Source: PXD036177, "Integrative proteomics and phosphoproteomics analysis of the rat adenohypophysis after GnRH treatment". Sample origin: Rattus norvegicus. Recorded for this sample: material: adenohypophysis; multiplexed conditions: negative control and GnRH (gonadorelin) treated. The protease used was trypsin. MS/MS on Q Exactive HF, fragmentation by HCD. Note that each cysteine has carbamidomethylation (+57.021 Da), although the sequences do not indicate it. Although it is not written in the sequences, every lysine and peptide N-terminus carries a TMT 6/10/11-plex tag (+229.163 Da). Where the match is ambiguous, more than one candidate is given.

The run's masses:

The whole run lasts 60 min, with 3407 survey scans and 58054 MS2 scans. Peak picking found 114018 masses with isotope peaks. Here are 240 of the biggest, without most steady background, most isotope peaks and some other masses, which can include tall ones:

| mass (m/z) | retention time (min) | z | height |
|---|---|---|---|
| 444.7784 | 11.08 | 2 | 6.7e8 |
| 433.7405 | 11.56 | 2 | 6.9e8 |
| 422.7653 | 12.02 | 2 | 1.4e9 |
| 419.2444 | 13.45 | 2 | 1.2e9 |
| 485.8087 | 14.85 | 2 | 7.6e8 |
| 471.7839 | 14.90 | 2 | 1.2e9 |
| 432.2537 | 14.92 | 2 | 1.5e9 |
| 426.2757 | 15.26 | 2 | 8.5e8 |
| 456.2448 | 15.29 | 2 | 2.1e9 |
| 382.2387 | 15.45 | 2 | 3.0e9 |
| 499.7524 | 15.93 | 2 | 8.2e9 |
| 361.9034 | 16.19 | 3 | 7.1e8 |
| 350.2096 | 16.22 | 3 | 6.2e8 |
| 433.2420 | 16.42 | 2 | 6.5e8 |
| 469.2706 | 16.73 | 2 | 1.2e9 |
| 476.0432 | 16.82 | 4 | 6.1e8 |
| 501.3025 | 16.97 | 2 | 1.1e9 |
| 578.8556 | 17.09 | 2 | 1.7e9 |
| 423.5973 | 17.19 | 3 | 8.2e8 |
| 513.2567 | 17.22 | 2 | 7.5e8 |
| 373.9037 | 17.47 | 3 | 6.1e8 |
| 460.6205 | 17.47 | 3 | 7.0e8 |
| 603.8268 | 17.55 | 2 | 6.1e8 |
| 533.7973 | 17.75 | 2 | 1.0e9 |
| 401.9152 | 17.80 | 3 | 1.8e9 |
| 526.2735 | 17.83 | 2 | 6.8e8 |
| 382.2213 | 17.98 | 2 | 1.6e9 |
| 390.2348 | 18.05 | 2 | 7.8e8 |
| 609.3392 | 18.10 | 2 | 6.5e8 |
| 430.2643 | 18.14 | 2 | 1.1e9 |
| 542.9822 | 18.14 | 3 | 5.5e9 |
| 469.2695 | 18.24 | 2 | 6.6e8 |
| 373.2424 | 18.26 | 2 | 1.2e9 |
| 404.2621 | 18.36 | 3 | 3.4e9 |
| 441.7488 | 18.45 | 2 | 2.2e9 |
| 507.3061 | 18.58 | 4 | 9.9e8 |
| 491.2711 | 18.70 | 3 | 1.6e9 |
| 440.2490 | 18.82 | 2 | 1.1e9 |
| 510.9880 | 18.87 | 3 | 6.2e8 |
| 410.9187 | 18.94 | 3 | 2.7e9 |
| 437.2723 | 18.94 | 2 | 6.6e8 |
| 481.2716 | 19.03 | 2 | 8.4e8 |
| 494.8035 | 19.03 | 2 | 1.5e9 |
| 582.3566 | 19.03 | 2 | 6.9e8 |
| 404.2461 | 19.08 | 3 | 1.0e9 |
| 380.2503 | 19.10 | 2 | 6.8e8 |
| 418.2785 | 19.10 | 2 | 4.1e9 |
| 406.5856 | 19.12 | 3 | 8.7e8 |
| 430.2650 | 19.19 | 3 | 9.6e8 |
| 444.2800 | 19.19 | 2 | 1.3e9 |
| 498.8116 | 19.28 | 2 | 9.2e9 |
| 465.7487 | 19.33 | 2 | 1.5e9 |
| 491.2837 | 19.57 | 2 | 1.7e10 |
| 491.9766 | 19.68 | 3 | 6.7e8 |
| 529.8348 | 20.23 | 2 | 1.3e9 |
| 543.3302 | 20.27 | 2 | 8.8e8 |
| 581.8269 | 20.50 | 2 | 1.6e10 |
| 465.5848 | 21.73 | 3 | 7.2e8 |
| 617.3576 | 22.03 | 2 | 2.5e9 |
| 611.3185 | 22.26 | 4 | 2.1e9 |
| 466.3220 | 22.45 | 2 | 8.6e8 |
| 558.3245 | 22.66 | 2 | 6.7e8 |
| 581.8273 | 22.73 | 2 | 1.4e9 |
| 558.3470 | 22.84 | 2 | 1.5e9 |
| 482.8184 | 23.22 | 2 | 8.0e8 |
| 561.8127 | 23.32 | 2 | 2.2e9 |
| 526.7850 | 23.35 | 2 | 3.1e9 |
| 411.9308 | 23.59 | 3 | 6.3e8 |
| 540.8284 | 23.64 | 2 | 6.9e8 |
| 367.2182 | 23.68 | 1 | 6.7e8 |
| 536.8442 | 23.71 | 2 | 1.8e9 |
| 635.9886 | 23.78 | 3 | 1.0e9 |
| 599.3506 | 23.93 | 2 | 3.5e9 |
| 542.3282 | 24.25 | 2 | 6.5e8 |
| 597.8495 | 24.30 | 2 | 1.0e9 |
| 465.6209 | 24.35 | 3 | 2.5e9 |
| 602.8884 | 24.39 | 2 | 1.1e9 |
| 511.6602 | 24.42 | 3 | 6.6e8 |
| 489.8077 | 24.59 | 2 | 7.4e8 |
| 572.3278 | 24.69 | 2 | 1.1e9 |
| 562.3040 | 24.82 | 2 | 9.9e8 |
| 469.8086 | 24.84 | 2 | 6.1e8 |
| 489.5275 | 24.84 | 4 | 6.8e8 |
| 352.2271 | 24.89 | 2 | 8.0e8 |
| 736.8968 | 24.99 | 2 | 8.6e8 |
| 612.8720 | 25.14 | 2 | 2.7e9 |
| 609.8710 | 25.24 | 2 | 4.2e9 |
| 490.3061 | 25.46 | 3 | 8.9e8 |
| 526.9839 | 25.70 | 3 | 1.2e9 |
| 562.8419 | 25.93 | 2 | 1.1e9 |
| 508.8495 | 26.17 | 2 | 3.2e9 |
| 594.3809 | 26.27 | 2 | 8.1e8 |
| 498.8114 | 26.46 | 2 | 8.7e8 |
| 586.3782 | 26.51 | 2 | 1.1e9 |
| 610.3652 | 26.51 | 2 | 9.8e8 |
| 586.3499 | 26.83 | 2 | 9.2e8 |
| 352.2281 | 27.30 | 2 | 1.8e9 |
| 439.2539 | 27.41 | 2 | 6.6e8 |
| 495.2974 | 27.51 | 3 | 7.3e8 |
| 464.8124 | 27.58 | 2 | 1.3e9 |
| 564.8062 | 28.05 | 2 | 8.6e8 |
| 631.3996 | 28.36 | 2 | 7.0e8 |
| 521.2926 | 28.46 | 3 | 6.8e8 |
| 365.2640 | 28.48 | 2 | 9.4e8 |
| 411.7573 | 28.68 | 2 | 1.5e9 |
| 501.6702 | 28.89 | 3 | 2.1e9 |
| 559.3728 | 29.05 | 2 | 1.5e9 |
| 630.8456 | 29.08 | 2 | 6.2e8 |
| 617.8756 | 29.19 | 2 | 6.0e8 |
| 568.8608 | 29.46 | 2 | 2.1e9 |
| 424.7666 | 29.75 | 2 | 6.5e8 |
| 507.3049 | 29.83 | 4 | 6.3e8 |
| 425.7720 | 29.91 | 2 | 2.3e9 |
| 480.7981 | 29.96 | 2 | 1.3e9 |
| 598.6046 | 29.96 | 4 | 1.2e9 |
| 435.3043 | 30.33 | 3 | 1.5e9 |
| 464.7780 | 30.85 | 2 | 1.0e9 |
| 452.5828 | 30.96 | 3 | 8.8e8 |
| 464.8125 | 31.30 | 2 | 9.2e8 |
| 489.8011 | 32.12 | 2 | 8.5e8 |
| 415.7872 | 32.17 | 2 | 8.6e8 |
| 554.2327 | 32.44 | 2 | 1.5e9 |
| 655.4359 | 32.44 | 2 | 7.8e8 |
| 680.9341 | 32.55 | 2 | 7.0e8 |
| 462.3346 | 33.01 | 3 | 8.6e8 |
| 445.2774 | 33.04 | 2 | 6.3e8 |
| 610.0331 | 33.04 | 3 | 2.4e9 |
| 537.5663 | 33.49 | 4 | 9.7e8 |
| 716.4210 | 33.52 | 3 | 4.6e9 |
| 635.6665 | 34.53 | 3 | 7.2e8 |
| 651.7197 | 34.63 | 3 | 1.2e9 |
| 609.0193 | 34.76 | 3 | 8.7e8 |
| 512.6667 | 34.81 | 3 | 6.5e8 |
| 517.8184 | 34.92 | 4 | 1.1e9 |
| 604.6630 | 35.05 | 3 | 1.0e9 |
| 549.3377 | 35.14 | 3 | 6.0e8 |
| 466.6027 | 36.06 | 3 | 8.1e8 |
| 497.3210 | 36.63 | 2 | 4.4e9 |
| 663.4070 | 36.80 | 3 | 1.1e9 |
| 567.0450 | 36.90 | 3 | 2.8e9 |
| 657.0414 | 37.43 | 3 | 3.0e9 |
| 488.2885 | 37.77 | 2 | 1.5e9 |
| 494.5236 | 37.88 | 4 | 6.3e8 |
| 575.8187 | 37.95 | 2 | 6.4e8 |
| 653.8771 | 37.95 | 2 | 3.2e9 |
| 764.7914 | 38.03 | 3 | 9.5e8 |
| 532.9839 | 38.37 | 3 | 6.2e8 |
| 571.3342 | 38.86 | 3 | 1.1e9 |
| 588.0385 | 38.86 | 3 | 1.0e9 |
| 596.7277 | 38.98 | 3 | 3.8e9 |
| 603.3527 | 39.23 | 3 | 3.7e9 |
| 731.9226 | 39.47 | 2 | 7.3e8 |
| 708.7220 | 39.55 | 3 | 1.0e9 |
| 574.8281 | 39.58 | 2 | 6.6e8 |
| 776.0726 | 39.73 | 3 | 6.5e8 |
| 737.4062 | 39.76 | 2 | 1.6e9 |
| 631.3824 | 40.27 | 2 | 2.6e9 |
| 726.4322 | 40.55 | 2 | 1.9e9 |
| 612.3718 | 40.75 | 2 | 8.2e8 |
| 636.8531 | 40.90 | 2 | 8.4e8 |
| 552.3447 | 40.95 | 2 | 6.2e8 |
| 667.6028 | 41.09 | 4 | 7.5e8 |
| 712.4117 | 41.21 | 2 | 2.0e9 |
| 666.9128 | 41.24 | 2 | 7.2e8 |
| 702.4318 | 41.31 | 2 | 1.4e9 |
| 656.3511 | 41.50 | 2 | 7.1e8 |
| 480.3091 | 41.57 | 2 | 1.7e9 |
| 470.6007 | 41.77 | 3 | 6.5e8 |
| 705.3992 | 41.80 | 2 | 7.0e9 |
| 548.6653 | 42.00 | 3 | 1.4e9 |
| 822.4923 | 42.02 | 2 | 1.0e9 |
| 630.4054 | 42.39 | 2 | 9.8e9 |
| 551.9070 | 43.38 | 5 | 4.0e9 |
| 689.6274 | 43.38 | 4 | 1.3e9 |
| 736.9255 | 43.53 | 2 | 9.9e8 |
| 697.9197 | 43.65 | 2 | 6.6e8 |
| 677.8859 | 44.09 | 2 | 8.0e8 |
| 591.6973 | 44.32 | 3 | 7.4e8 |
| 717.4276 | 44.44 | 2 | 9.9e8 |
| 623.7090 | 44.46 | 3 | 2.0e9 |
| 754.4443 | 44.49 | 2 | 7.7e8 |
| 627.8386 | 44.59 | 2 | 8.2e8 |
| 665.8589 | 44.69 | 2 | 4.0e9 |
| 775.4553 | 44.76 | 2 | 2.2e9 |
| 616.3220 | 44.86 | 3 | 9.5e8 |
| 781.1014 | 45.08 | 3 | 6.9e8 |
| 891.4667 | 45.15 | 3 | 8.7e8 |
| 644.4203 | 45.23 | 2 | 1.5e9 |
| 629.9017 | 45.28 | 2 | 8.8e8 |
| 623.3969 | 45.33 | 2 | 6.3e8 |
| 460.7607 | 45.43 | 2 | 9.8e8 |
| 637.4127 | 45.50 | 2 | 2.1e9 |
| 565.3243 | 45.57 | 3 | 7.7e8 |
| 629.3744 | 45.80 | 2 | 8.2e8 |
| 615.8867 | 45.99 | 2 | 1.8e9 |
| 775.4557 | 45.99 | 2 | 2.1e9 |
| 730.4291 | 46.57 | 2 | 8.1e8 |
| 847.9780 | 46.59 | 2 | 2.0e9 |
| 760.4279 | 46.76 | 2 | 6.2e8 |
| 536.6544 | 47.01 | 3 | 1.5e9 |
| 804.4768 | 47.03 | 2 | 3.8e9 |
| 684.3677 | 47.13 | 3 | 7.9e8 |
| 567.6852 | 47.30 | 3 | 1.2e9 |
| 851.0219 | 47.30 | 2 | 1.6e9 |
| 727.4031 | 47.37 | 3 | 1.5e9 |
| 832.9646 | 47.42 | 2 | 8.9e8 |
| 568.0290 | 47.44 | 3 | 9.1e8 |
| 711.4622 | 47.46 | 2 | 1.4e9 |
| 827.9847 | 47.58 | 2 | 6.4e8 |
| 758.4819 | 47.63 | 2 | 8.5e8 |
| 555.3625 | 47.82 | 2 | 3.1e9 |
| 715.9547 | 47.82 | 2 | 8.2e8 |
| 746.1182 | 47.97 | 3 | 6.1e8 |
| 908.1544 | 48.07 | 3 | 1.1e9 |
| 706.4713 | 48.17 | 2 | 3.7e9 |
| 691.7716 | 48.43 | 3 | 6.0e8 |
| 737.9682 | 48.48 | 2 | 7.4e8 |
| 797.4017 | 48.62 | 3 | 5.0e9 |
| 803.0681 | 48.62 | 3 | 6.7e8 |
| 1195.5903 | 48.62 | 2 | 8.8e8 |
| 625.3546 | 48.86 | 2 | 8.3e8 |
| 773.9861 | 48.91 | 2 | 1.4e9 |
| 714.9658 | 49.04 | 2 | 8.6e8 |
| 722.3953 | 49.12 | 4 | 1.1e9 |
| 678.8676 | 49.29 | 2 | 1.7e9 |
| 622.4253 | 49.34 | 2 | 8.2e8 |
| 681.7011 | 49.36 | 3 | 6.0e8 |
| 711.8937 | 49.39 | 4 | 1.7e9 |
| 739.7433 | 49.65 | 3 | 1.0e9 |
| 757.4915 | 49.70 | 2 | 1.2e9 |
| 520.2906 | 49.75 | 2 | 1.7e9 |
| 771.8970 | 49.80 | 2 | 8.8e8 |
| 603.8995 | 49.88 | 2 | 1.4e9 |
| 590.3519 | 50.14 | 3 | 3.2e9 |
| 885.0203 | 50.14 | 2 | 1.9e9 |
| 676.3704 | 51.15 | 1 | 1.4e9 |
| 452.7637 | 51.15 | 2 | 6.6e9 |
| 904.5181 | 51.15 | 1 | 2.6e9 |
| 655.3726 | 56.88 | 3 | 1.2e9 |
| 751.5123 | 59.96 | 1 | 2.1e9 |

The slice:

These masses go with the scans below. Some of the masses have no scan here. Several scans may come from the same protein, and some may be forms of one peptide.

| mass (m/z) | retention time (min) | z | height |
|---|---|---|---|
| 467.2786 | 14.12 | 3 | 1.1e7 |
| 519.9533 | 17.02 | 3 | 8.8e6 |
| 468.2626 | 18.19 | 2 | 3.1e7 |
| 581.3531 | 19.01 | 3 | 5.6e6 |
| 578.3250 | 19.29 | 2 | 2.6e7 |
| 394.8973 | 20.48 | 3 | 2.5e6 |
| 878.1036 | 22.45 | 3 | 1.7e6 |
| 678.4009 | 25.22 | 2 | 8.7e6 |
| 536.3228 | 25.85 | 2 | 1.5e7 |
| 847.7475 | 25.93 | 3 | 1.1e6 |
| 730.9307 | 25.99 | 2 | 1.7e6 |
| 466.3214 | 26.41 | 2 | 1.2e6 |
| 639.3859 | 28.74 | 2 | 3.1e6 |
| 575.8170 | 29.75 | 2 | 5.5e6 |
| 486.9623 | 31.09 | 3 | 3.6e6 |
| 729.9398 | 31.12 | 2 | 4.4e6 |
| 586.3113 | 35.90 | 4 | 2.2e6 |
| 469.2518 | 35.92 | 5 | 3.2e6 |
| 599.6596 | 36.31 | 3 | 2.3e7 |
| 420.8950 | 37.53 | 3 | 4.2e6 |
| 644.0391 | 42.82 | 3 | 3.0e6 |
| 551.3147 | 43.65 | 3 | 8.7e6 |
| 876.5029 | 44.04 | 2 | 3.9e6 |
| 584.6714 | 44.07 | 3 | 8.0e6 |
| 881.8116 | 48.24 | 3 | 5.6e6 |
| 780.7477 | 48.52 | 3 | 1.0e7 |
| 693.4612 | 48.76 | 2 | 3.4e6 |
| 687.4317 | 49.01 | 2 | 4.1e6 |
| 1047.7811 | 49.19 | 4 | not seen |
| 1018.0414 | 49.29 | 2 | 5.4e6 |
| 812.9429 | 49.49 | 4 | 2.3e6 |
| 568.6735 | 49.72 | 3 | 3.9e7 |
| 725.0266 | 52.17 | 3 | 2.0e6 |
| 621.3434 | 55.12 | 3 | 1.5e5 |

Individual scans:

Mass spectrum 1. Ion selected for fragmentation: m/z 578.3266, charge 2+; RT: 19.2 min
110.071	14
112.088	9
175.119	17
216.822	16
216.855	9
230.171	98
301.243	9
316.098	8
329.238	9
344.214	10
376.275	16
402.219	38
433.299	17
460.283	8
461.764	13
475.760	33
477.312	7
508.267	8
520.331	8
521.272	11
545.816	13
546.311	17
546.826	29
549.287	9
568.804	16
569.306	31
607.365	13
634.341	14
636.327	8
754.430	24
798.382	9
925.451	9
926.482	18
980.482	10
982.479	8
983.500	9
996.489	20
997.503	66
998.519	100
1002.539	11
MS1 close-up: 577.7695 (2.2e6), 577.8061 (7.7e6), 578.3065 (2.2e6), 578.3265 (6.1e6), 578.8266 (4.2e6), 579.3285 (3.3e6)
What each peak is: 376.275 is y1, 433.299 is y2, 520.331 is y3, 607.365 is y4, 754.430 is y5, 402.219 is b2, 549.287 is b3, 636.327 is b4, 230.171 is cleaved tag
First choice: GDFSSGK [99%]

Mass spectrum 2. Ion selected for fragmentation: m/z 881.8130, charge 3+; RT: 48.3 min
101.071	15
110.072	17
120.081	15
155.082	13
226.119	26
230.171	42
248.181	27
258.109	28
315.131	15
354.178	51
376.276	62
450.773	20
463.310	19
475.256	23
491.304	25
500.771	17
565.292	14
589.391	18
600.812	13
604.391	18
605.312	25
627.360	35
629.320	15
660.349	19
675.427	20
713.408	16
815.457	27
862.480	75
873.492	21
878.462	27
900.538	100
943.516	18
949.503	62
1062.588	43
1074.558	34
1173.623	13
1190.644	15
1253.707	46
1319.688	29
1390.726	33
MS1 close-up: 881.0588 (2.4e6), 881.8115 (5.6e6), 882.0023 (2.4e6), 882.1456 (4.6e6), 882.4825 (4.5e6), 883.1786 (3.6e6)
What each peak is: 376.276 is y1, 491.304 is y2, 604.391 is y3, 675.427 is y4, 900.538 is y6, 450.773 is y6++, 1253.707 is y10, 627.360 is y10++, 589.391 is b3, 878.462 is b5, 949.503 is b6, 1062.588 is b7, 1190.644 is b8, 1319.688 is b9, 1390.726 is b10, 1173.623 is b8-NH3, 155.082 is internal PG, 226.119 is internal QP, 258.109 is internal QE, 354.178 is internal QPQ, 101.071 is imm(Q), 120.081 is imm(F), 230.171 is cleaved tag
First choice: LFVCEALQEAPGAQPQAIDK [99%]

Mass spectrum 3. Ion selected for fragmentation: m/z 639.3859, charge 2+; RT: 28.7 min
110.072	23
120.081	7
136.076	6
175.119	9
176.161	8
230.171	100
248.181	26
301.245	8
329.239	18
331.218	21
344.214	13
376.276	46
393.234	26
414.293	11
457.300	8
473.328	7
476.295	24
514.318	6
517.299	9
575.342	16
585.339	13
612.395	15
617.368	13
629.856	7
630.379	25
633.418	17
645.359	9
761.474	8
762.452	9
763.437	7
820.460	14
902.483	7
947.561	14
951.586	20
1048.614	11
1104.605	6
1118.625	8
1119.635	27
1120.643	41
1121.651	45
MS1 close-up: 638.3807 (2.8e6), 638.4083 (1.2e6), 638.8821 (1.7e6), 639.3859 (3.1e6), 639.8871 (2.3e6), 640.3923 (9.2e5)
What each peak is: 376.276 is y1, 633.418 is y4, 761.474 is y5, 947.561 is y6, 331.218 is b1, 517.299 is b2, 645.359 is b3, 617.368 is a3, 630.379 is parent-H2O++, 230.171 is cleaved tag
First choice: TWQGTVK [98%]

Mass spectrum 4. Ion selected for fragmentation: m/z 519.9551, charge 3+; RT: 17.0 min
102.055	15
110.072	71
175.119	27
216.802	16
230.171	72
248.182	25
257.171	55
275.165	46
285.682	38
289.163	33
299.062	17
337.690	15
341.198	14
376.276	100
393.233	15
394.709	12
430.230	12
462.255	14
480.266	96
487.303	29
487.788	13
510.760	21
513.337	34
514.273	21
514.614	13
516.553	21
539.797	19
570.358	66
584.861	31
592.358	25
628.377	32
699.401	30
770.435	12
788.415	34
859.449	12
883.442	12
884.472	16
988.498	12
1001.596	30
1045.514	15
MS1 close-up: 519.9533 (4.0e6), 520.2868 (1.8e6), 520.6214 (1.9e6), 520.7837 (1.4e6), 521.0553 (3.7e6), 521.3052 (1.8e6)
What each peak is: 376.276 is y1, 513.337 is y2, 257.171 is y2++, 570.358 is y3, 285.682 is y3++, 699.401 is y4, 770.435 is y5, 884.472 is y6, 539.797 is y8++, 393.233 is b1, 480.266 is b2, 788.415 is b5, 859.449 is b6, 988.498 is b7, 1045.514 is b8, 341.198 is y4-H2O++, 462.255 is b2-H2O, 514.273 is parent-NH3+++, 102.055 is imm(E), 110.072 is imm(H), 230.171 is cleaved tag
First choice: YSPPNAEGHK [99%]

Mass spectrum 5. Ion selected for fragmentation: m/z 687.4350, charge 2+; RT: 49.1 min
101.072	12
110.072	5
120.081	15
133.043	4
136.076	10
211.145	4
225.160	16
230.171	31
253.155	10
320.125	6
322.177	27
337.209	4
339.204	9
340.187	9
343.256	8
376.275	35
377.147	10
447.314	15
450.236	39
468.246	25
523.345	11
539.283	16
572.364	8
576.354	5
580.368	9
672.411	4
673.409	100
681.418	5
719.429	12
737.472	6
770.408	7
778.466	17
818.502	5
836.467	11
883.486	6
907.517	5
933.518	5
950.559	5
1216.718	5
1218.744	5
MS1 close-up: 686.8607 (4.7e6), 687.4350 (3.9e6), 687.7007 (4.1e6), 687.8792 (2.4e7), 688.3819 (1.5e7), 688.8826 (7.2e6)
What each peak is: 376.275 is y1, 523.345 is y2, 681.418 is y4, 778.466 is y5, 343.256 is b1, 120.081 is imm(F), 230.171 is cleaved tag
First choice: LGPVPGTFK [80%]

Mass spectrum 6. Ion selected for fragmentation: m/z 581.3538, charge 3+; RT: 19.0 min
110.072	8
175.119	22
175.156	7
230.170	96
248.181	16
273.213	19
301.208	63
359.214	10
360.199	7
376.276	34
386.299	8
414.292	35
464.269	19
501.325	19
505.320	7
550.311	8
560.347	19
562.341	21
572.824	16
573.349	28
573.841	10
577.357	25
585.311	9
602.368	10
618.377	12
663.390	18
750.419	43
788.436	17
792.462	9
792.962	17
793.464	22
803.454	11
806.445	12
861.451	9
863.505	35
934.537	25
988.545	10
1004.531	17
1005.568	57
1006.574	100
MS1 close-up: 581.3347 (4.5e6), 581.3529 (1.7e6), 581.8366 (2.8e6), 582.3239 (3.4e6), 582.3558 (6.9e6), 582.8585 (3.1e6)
What each peak is: 376.276 is y1, 618.377 is y3, 505.320 is b5++, 230.170 is cleaved tag
First choice: VEKPPDNQK [90%]

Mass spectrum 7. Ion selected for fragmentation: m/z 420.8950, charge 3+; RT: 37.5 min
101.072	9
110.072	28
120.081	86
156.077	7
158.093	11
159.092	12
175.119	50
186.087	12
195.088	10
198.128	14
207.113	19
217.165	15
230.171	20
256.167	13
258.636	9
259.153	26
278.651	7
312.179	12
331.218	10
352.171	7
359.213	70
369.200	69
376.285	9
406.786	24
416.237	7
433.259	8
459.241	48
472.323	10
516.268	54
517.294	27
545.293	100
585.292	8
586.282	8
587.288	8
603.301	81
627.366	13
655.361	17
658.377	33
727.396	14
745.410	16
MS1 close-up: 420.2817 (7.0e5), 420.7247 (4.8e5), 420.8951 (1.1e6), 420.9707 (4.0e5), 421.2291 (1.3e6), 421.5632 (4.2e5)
What each peak is: 175.119 is y1, 312.179 is y2, 369.200 is y3, 516.268 is y4, 258.636 is y4++, 603.301 is y5, 359.213 is b1, 545.293 is b2, 658.377 is b3, 745.410 is b4, 158.093 is y1-NH3, 352.171 is y3-NH3, 585.292 is y5-H2O, 727.396 is b4-H2O, 331.218 is a1, 517.294 is a2, 195.088 is internal GH, 110.072 is imm(H), 120.081 is imm(F), 159.092 is imm(W), 230.171 is cleaved tag
First choice: EWLSFGHR [60%] or EWISFGHR [35%]

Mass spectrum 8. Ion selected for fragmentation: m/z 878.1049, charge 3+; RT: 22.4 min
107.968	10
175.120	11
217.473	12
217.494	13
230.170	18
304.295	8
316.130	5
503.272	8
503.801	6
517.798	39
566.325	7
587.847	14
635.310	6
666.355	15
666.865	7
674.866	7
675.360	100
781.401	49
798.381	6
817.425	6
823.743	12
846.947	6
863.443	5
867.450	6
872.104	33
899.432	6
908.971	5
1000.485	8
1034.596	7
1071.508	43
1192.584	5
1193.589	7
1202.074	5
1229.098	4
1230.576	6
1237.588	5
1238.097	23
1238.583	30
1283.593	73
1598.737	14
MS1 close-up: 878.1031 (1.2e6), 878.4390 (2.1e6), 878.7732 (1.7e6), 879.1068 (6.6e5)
What each peak is: 175.120 is y1, 635.310 is y7, 798.381 is y8, 899.432 is y9, 1000.485 is y10, 1071.508 is y11, 1283.593 is y13, 1598.737 is y15, 503.272 is b3, 1034.596 is b6, 517.798 is b6++, 566.325 is b7++, 675.360 is b8++, 781.401 is b10++, 867.450 is b12++, 666.355 is b8-H2O++, 908.971 is b13-H2O++, 872.104 is parent-H2O+++, 316.130 is internal PW(diox), 230.170 is cleaved tag
First choice: GSESSKPW(diox)PDATTYGTGSASR [90%]

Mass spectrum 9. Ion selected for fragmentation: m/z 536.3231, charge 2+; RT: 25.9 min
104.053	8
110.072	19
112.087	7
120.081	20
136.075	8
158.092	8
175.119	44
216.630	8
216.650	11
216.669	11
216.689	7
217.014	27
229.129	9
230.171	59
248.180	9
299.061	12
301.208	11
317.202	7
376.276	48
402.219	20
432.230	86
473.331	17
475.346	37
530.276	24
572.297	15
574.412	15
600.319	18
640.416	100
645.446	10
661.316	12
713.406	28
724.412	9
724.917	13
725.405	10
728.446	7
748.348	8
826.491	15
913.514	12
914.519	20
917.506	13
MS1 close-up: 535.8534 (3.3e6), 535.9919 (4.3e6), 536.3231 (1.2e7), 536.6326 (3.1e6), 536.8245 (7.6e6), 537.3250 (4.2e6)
What each peak is: 175.119 is y1, 640.416 is y6, 317.202 is b1, 432.230 is b2, 600.319 is b4, 713.406 is b5, 826.491 is b6, 158.092 is y1-NH3, 229.129 is y2-NH3, 112.087 is imm(R-NH3), 230.171 is cleaved tag
First choice: SDPALLAR [99%]

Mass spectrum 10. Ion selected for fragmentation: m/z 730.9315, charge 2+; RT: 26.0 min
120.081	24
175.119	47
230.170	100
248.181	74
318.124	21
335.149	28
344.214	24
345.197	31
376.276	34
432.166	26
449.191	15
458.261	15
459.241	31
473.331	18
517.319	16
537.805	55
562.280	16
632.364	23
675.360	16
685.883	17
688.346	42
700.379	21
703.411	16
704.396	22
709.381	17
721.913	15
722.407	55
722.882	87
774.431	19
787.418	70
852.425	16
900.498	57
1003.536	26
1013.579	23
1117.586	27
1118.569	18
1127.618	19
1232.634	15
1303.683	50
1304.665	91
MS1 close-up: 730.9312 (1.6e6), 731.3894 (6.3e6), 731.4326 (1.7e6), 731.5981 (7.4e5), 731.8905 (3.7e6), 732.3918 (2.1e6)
What each peak is: 376.276 is y1, 344.214 is b1, 458.261 is b2, 787.418 is b5, 721.913 is parent-H2O++, 722.407 is parent-NH3++, 230.170 is cleaved tag
First choice: NNLSEQGLK [95%]

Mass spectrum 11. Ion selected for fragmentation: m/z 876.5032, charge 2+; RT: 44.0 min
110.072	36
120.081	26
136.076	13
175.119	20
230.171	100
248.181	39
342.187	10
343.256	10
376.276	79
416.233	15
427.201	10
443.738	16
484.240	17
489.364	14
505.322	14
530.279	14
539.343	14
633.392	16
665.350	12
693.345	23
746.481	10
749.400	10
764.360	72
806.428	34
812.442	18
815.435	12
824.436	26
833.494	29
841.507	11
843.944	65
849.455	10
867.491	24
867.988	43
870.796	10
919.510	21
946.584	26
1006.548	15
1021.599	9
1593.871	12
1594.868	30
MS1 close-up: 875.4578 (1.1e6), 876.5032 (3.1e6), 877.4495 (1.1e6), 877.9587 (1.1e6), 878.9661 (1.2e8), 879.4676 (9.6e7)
What each peak is: 376.276 is y1, 505.322 is y2, 833.494 is y5, 946.584 is y6, 416.233 is b2, 530.279 is b3, 693.345 is b4, 806.428 is b5, 919.510 is b6, 1006.548 is b7, 665.350 is a4, 867.491 is parent-H2O++, 867.988 is parent-NH3++, 136.076 is imm(Y), 230.171 is cleaved tag
First choice: GENYILSLQEK [99%]

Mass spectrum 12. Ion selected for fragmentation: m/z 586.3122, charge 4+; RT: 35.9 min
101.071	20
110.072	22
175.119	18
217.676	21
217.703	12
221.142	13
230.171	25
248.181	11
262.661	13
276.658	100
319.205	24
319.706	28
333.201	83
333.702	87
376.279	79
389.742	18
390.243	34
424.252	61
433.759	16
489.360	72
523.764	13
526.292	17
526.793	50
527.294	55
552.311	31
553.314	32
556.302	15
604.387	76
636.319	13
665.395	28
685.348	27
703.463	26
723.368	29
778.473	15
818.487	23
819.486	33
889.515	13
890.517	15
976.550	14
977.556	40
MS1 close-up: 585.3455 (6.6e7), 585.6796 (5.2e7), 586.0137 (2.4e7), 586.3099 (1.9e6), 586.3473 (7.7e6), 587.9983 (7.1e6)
What each peak is: 175.119 is y1, 556.302 is y4, 685.348 is y5, 527.294 is y9++, 424.252 is b2, 523.764 is b7++, 723.368 is b12++, 636.319 is b10-H2O++, 101.071 is imm(Q), 110.072 is imm(H), 230.171 is cleaved tag
First choice: GHLDHEQVGSVGLVEMLHR [90%]
Likely co-fragmented peptide: GHQLLSADVDIK/3 at m/z 585.35, with 376.279 is y1, 489.360 is y2, 552.311 is b3, 604.387 is y3, 665.395 is b4, 778.473 is b5, 818.487 is y5, 889.515 is y6, 976.550 is y7

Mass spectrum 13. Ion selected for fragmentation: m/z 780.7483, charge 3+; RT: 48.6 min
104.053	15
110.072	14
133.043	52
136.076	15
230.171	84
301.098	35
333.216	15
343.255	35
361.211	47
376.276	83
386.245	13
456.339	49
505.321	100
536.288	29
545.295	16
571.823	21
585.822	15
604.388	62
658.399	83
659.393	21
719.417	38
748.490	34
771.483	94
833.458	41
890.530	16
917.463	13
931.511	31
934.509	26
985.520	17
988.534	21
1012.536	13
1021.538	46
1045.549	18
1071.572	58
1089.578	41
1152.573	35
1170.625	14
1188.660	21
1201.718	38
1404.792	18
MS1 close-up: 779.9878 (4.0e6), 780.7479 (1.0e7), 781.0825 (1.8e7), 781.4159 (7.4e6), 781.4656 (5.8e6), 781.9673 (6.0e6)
What each peak is: 376.276 is y1, 505.321 is y2, 604.388 is y3, 719.417 is y4, 833.458 is y5, 934.509 is y6, 1021.538 is y7, 1152.573 is y8, 343.255 is b1, 456.339 is b2, 658.399 is b4, 771.483 is b5, 931.511 is b6, 988.534 is b7, 1089.578 is b8, 1188.660 is b9, 1071.572 is b8-H2O, 104.053 is imm(M), 133.043 is imm(C(cam)), 230.171 is cleaved tag
First choice: LLSDLCGTVMSTNDVEK [99%]

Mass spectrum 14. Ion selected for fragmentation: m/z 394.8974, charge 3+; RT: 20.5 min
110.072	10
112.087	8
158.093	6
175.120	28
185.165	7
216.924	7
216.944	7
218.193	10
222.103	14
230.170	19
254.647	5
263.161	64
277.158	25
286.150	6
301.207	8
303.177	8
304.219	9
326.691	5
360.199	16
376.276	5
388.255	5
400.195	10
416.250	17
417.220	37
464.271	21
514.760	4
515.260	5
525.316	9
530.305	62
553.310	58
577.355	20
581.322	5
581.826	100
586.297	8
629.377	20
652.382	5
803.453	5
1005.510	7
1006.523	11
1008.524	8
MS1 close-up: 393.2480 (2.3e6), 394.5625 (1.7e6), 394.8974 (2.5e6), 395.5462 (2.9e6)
What each peak is: no assignments
First choice: no peptide assigned

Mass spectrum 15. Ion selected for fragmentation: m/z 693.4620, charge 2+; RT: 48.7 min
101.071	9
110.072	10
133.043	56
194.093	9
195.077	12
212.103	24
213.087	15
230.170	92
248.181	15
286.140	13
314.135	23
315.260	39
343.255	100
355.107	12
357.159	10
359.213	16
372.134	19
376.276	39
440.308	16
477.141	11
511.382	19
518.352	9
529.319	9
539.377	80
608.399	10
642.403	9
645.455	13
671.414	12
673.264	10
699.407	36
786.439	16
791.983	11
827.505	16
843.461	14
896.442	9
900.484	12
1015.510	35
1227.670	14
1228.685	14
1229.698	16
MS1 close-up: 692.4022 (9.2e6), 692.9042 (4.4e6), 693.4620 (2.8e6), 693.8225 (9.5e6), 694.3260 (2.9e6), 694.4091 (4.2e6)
What each peak is: 376.276 is y1, 518.352 is y3, 529.319 is b3, 642.403 is b4, 230.170 is cleaved tag
First choice: AVELLLAAK [70%]

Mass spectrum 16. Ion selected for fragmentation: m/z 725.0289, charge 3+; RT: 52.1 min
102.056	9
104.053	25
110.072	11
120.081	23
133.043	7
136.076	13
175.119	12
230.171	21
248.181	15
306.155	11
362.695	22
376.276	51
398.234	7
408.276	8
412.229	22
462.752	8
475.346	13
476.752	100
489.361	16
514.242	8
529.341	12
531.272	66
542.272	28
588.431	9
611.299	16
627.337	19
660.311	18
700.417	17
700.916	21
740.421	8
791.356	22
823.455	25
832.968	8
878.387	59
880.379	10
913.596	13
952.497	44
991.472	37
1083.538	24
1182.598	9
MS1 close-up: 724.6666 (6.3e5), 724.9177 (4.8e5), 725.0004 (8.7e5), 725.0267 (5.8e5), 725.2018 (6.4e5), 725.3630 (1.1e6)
What each peak is: 175.119 is y1, 531.272 is y5, 660.311 is y6, 791.356 is y7, 878.387 is y8, 991.472 is y9, 611.299 is b3, 362.695 is b4++, 823.455 is b5, 412.229 is b5++, 952.497 is b6, 476.752 is b6++, 1083.538 is b7, 542.272 is b7++, 1182.598 is b8, 514.242 is y5-NH3, 102.056 is imm(E), 104.053 is imm(M), 110.072 is imm(H), 230.171 is cleaved tag
First choice: HEDLVEMVLSMEPGAMR [99%]

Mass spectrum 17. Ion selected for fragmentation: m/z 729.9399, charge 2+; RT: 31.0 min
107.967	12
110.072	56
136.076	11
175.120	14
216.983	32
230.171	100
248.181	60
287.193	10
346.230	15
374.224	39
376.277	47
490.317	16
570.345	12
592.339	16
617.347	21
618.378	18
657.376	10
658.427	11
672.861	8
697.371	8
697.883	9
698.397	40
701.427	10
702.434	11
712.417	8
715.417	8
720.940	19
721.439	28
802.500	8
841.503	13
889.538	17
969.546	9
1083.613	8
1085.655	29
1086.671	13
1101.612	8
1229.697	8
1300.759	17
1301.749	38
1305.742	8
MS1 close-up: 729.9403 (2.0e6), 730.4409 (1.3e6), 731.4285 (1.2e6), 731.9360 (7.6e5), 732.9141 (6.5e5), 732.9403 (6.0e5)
What each peak is: 376.277 is y1, 490.317 is y2, 618.378 is y3, 802.500 is y5, 889.538 is y6, 1085.655 is y8, 287.193 is b1, 374.224 is b2, 570.345 is b4, 657.376 is b5, 841.503 is b7, 969.546 is b8, 1083.613 is b9, 346.230 is a2, 720.940 is parent-H2O++, 230.171 is cleaved tag, 721.439 is parent-H2O++ iso1
First choice: GSPVSALQNK [99%]

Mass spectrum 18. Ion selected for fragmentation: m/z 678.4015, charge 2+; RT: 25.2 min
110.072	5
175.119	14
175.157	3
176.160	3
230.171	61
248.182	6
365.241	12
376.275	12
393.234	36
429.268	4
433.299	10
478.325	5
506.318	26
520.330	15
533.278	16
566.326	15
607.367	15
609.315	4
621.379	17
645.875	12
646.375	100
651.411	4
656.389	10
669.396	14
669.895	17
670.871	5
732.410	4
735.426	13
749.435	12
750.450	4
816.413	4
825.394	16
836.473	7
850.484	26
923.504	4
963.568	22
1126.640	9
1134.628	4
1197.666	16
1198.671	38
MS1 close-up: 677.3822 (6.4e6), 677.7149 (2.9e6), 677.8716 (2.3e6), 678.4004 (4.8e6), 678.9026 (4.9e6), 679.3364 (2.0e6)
What each peak is: 376.275 is y1, 433.299 is y2, 520.330 is y3, 621.379 is y4, 749.435 is y5, 850.484 is y6, 963.568 is y7, 393.234 is b1, 506.318 is b2, 607.367 is b3, 735.426 is b4, 836.473 is b5, 923.504 is b6, 732.410 is y5-NH3, 365.241 is a1, 478.325 is a2, 669.396 is parent-H2O++, 230.171 is cleaved tag, 669.895 is parent-H2O++ iso1
First choice: YLTQTSGK [99%]

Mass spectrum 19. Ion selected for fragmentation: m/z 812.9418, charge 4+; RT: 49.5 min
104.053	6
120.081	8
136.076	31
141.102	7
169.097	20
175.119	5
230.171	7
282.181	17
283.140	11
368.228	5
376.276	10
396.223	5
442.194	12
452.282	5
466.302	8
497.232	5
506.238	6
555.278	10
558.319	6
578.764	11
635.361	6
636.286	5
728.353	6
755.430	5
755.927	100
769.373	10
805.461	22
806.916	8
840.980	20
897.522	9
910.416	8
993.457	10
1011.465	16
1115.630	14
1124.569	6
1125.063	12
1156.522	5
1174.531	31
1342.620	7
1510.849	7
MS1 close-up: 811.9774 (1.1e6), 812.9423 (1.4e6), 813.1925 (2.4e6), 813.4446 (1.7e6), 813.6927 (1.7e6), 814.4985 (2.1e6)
What each peak is: 175.119 is y1, 452.282 is y5++, 1115.630 is y7, 558.319 is y7++, 1510.849 is y11, 755.927 is y11++, 805.461 is y12++, 840.980 is y13++, 897.522 is y14++, 635.361 is b3, 910.416 is b5, 1011.465 is b6, 1174.531 is b7, 1342.620 is b9, 993.457 is b6-H2O, 1156.522 is b7-H2O, 141.102 is internal PA-CO, 169.097 is internal PA, 282.181 is internal PAL, 283.140 is internal PAN, 396.223 is internal PANI, 466.302 is internal PALLA, 136.076 is imm(Y), 230.171 is cleaved tag
First choice: YELCDTYPALLAVPANIPDEELKR [99%]

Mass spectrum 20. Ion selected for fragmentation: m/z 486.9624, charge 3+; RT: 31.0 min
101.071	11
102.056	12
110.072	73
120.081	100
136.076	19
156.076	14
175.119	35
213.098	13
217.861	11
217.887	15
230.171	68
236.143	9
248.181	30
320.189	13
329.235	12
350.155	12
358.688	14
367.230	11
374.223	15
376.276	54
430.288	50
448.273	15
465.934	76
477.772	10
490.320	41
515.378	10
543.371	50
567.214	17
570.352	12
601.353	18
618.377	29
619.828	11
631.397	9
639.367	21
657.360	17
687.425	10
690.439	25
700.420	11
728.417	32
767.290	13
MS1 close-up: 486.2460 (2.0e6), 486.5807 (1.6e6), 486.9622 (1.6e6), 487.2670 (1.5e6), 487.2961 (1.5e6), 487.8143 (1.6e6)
The same neutral mass as scan 17, at another charge and at about the same time. Recurring here: that scan's b2, b4, y1, y2 and y3.
What each peak is: 376.276 is y1, 490.320 is y2, 618.377 is y3, 374.223 is b2, 570.352 is b4, 728.417 is b6, 601.353 is y3-NH3, 639.367 is b5-H2O, 700.420 is a6, 101.071 is imm(Q), 230.171 is cleaved tag
First choice: GSPVSALQNK [99%]

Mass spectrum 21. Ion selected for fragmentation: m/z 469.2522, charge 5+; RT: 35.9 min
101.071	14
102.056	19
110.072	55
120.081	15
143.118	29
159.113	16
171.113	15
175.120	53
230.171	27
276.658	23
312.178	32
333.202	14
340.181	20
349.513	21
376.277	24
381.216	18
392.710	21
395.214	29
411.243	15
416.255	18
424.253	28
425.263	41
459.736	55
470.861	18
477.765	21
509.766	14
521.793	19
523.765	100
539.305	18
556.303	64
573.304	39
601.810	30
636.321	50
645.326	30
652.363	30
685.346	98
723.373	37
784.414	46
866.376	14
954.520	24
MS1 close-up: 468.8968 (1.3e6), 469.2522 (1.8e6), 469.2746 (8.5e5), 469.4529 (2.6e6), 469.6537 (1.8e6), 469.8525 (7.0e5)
Same neutral mass as scan 12, in a different charge state and at about the same time. The peaks in common include scan 12's b2, b7++, b12++, y1, y4 and y5.
What each peak is: 175.120 is y1, 312.178 is y2, 425.263 is y3, 556.303 is y4, 685.346 is y5, 784.414 is y6, 392.710 is y6++, 954.520 is y8, 477.765 is y8++, 424.253 is b2, 652.363 is b4, 395.214 is b5++, 459.736 is b6++, 523.765 is b7++, 349.513 is b7+++, 573.304 is b8++, 601.810 is b9++, 645.326 is b10++, 723.373 is b12++, 636.321 is b10-H2O++, 143.118 is internal GL-CO, 171.113 is internal GL, 101.071 is imm(Q), 102.056 is imm(E), 110.072 is imm(H), 230.171 is cleaved tag
First choice: GHLDHEQVGSVGLVEMLHR [99%]

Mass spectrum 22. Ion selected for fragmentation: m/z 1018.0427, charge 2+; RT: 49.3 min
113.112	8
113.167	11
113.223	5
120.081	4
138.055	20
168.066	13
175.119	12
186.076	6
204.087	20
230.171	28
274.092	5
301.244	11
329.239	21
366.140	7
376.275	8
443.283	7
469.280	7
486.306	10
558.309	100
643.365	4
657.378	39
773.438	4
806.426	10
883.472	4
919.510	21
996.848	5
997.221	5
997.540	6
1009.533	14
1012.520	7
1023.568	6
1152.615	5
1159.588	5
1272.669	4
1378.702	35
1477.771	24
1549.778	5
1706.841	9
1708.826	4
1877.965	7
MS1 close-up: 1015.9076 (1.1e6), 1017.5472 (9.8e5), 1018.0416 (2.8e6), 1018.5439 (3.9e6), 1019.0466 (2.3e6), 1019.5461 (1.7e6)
What each peak is: 175.119 is y1, 486.306 is y4, 1023.568 is y8, 1152.615 is y9, 1378.702 is y11, 1477.771 is y12, 1706.841 is y14, 329.239 is b1, 443.283 is b2, 558.309 is b3, 657.378 is b4, 883.472 is b6, 1012.520 is b7, 1159.588 is b8, 1272.669 is b9, 1549.778 is b11, 469.280 is y4-NH3, 301.244 is a1, 1009.533 is parent-NH3++, 120.081 is imm(F), 230.171 is cleaved tag
First choice: VNDVPEEFLYNPLTR [99%]

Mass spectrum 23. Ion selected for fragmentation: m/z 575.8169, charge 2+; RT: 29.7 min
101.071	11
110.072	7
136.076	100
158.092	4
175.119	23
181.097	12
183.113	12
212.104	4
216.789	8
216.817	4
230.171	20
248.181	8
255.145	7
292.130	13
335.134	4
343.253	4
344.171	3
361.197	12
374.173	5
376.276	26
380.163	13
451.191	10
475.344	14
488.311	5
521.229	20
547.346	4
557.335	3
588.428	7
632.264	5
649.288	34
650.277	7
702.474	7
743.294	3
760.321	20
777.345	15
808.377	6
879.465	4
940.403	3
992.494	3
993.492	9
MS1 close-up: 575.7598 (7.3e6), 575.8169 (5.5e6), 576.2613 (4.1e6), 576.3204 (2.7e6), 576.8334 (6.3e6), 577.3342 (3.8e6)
What each peak is: 175.119 is y1, 808.377 is y6, 343.253 is b1, 879.465 is b5, 158.092 is y1-NH3, 255.145 is y2-NH3, 101.071 is imm(Q), 230.171 is cleaved tag
First choice: IFCTQPR [90%]

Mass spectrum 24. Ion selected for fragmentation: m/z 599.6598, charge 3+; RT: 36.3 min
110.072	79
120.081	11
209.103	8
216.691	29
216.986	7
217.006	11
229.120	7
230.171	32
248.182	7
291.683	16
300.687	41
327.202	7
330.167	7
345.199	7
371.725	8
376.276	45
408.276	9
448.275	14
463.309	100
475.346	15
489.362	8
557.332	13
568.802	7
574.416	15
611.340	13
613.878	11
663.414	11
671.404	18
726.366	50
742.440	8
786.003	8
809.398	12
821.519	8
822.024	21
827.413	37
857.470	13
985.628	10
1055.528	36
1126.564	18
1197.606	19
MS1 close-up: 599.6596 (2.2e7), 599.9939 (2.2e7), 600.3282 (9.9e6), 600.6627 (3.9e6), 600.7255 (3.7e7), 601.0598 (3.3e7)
What each peak is: 376.276 is y1, 463.309 is y2, 300.687 is y3++, 671.404 is y4, 742.440 is y5, 371.725 is y5++, 857.470 is y6, 448.275 is b2, 611.340 is b3, 726.366 is b4, 827.413 is b5, 1055.528 is b7, 1126.564 is b8, 1197.606 is b9, 291.683 is y3-H2O++, 327.202 is y4-H2O++, 809.398 is b5-H2O, 209.103 is internal AH, 229.120 is internal LD, 330.167 is internal DTL, 110.072 is imm(H), 120.081 is imm(F), 230.171 is cleaved tag
First choice: AFYDTLDAAHSK [99%]

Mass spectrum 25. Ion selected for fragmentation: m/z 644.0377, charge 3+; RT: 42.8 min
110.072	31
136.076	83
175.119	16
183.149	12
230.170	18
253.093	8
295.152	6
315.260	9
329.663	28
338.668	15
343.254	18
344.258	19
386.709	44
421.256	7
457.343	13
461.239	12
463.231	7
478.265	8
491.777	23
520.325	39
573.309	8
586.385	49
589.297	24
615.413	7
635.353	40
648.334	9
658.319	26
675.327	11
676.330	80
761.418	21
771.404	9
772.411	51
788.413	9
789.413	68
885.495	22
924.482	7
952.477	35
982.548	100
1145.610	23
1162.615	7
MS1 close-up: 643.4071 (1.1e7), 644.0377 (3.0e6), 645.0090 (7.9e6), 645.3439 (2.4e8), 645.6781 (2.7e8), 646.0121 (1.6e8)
What each peak is: 230.170 is cleaved tag
First choice: ANEQLAAVVAETQK [60%] or QNGEIRTLRQISER as its M+1 isotope [15%]

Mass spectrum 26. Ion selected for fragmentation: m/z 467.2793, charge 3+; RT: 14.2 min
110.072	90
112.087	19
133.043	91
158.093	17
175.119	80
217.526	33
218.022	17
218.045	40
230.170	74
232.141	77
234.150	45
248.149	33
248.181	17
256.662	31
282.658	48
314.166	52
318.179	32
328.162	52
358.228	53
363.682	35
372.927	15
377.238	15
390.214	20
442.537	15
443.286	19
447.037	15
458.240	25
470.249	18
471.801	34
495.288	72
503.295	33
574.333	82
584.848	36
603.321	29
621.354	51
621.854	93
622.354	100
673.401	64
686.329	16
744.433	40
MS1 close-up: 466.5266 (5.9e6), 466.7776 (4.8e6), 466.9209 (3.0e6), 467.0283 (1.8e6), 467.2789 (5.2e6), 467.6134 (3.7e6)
What each peak is: 175.119 is y1, 232.141 is y2, 458.240 is y4, 377.238 is b1, 471.801 is b4++, 584.848 is b6++, 158.093 is y1-NH3, 503.295 is y7-H2O++, 110.072 is imm(H), 112.087 is imm(R-NH3), 230.170 is cleaved tag
First choice: FAHKPEGR [95%]
Likely co-fragmented peptide: AGHCAVAINTR/3 at m/z 466.92, with 358.228 is b2, 390.214 is y3, 495.288 is b3, 574.333 is y5, 673.401 is y6, 744.433 is y7

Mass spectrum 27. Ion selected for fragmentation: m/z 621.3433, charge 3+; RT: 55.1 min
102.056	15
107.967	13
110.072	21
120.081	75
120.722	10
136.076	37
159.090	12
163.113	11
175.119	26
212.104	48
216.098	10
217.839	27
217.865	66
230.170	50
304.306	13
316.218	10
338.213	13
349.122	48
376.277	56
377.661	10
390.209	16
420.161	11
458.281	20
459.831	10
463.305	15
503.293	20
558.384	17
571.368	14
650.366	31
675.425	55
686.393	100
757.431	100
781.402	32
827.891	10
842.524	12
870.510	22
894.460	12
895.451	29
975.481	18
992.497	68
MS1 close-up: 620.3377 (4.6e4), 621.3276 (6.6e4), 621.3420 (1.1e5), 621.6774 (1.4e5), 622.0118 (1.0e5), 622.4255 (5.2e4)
What each peak is: 175.119 is y1, 390.209 is y3, 503.293 is y4, 650.366 is y5, 781.402 is y6, 895.451 is y7, 992.497 is y8, 458.281 is b2, 571.368 is b3, 686.393 is b4, 757.431 is b5, 870.510 is b6, 975.481 is y8-NH3, 842.524 is a6, 212.104 is internal PN, 216.098 is internal NT, 120.081 is imm(F), 230.170 is cleaved tag
First choice: DLLN(deam)ALPNMFINTR [99%]

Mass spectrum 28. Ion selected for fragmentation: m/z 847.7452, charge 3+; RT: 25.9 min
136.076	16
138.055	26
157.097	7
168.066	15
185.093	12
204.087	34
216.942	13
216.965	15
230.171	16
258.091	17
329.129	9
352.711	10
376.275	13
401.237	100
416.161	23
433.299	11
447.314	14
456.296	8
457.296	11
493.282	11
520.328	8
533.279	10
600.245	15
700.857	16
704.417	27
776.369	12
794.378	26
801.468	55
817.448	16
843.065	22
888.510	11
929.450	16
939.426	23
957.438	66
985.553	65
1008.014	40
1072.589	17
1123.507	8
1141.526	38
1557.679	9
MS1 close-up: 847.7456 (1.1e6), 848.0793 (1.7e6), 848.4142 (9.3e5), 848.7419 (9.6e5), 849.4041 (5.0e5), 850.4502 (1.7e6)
What each peak is: 376.275 is y1, 433.299 is y2, 520.328 is y3, 704.417 is y5, 352.711 is y5++, 801.468 is y6, 401.237 is y6++, 888.510 is y7, 985.553 is y8, 493.282 is y8++, 1072.589 is y9, 700.857 is y12++, 533.279 is b3, 794.378 is b6, 957.438 is b7, 1141.526 is b9, 776.369 is b6-H2O, 939.426 is b7-H2O, 1123.507 is b9-H2O, 929.450 is a7, 157.097 is internal PS-CO, 185.093 is internal PS, 258.091 is internal PC, 329.129 is internal PCA, 416.161 is internal SPCA, 600.245 is internal PSPCAS, 136.076 is imm(Y), 230.171 is cleaved tag
First choice: STDSSSYPSPCASPSPPSSGK [99%]

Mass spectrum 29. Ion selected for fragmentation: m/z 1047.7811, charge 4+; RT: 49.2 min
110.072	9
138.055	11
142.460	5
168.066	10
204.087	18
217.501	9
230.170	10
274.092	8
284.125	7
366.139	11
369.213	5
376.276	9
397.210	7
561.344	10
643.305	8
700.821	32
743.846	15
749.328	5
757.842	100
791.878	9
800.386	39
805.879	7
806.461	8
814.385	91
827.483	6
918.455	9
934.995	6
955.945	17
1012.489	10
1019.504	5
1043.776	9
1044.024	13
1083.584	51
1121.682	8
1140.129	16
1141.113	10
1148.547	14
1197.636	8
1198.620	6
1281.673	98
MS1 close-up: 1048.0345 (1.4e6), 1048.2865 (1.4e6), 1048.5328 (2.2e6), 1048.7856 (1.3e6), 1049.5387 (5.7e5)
What each peak is: no assignments
First choice: no reliable match

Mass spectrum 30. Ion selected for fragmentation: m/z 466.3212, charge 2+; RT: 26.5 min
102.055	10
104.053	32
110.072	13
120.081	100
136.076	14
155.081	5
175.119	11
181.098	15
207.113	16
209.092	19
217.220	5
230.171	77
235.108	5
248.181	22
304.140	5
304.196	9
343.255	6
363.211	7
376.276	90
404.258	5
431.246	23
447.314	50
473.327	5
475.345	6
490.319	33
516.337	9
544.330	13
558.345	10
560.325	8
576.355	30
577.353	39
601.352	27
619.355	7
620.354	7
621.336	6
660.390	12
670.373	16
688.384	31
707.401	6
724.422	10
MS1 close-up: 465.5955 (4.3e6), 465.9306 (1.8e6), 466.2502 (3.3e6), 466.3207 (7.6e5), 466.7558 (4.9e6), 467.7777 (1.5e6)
What each peak is: no assignments
First choice: no reliable match

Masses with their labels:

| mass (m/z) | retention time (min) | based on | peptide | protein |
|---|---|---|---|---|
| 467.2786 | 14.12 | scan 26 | FAHKPEGR | Mtmr2 |
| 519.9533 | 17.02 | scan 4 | YSPPNAEGHK | Parp10 |
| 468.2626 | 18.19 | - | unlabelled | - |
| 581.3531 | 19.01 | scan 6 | VEKPPDNQK | Thoc2 |
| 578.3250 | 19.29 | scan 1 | GDFSSGK | Thrap3 |
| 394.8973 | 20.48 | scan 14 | unlabelled | - |
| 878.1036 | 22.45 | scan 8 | GSESSKPW(diox)PDATTYGTGSASR | Thrap3 |
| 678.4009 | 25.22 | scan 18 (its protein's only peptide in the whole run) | YLTQTSGK | Gpx7 (rests on one peptide) |
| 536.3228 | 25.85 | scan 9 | SDPALLAR | Ift140 |
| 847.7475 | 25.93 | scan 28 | STDSSSYPSPCASPSPPSSGK | Ythdc2 |
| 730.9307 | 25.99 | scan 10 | NNLSEQGLK | Parp10 |
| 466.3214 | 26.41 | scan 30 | unlabelled | - |
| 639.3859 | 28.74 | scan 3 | TWQGTVK | Ift140 |
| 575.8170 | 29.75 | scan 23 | IFCTQPR | Ythdc2 |
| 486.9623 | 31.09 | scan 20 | GSPVSALQNK | Thoc2 |
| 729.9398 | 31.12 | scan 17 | GSPVSALQNK | Thoc2 |
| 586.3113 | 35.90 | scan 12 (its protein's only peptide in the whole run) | GHLDHEQVGSVGLVEMLHR | Wdr45 (rests on one peptide) |
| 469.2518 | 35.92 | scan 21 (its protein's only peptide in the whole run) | GHLDHEQVGSVGLVEMLHR | Wdr45 (rests on one peptide) |
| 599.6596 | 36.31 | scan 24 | AFYDTLDAAHSK | Parp10 |
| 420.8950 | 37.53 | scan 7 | EWLSFGHR (I or L uncertain) | Mtmr2 |
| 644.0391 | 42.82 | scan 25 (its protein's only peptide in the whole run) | ANEQLAAVVAETQK (uncertain) | Arg1, if the peptide is right (rests on one peptide) |
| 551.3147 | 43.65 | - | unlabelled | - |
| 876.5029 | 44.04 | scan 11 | GENYILSLQEK | Ift140 |
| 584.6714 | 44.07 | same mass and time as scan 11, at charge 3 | GENYILSLQEK | Ift140 |
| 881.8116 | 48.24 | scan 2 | LFVCEALQEAPGAQPQAIDK | Ift140 |
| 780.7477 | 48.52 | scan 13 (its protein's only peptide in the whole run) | LLSDLCGTVMSTNDVEK | Pdcd4 (rests on one peptide) |
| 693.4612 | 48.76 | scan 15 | AVELLLAAK (uncertain) | Ift140, if the peptide is right |
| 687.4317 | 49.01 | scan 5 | LGPVPGTFK (uncertain) | - |
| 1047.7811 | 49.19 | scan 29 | unlabelled | - |
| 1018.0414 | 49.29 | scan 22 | VNDVPEEFLYNPLTR | Sec24b |
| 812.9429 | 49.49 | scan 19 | YELCDTYPALLAVPANIPDEELKR | Mtmr2 |
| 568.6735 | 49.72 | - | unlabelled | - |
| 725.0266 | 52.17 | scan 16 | HEDLVEMVLSMEPGAMR | Parp10 |
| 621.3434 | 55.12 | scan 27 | DLLN(deam)ALPNMFINTR | Sec24b |

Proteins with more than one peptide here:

- Scans 1 and 8: 2 peptides of Thyroid hormone receptor-associated protein 3 (Thrap3, Q5M7V8). These scans cover residues 216-236 and 549-555 of its 951 residues.
- Scans 2, 3, 9 and 11: 4 peptides of Intraflagellar transport protein 140 homolog (Ift140, F1LY69). These scans cover residues 308-318, 506-512, 660-679 and 1122-1129 of its 1463 residues. Scan 15 may belong here too.
- Scans 4, 10, 16 and 24: 4 peptides of Poly [ADP-ribose] polymerase (Parp10, A0A8I6AH37). These scans cover residues 422-438, 772-780, 802-813 and 898-907 of its 977 residues.
- Scans 6, 17 and 20: 2 peptides of THO complex subunit 2 (Thoc2, A0A0G2K8V3). These scans cover residues 337-345 and 406-415 of its 1621 residues.
- Scans 7, 19 and 26: 3 peptides of Phosphatidylinositol-3,5-bisphosphate 3-phosphatase MTMR2 (Mtmr2, A6JN73). These scans cover residues 163-170, 234-257 and 452-459 of its 643 residues.
- Scans 22 and 27: 2 peptides of SEC24 homolog B, COPII coat complex component (Sec24b, A0ABK0LR69). These scans cover residues 648-662 and 787-800 of its 1284 residues.
- Scans 23 and 28: 2 peptides of 3'-5' RNA helicase YTHDC2 (Ythdc2, A0A8I5ZKH1). These scans cover residues 247-253 and 1259-1279 of its 1434 residues.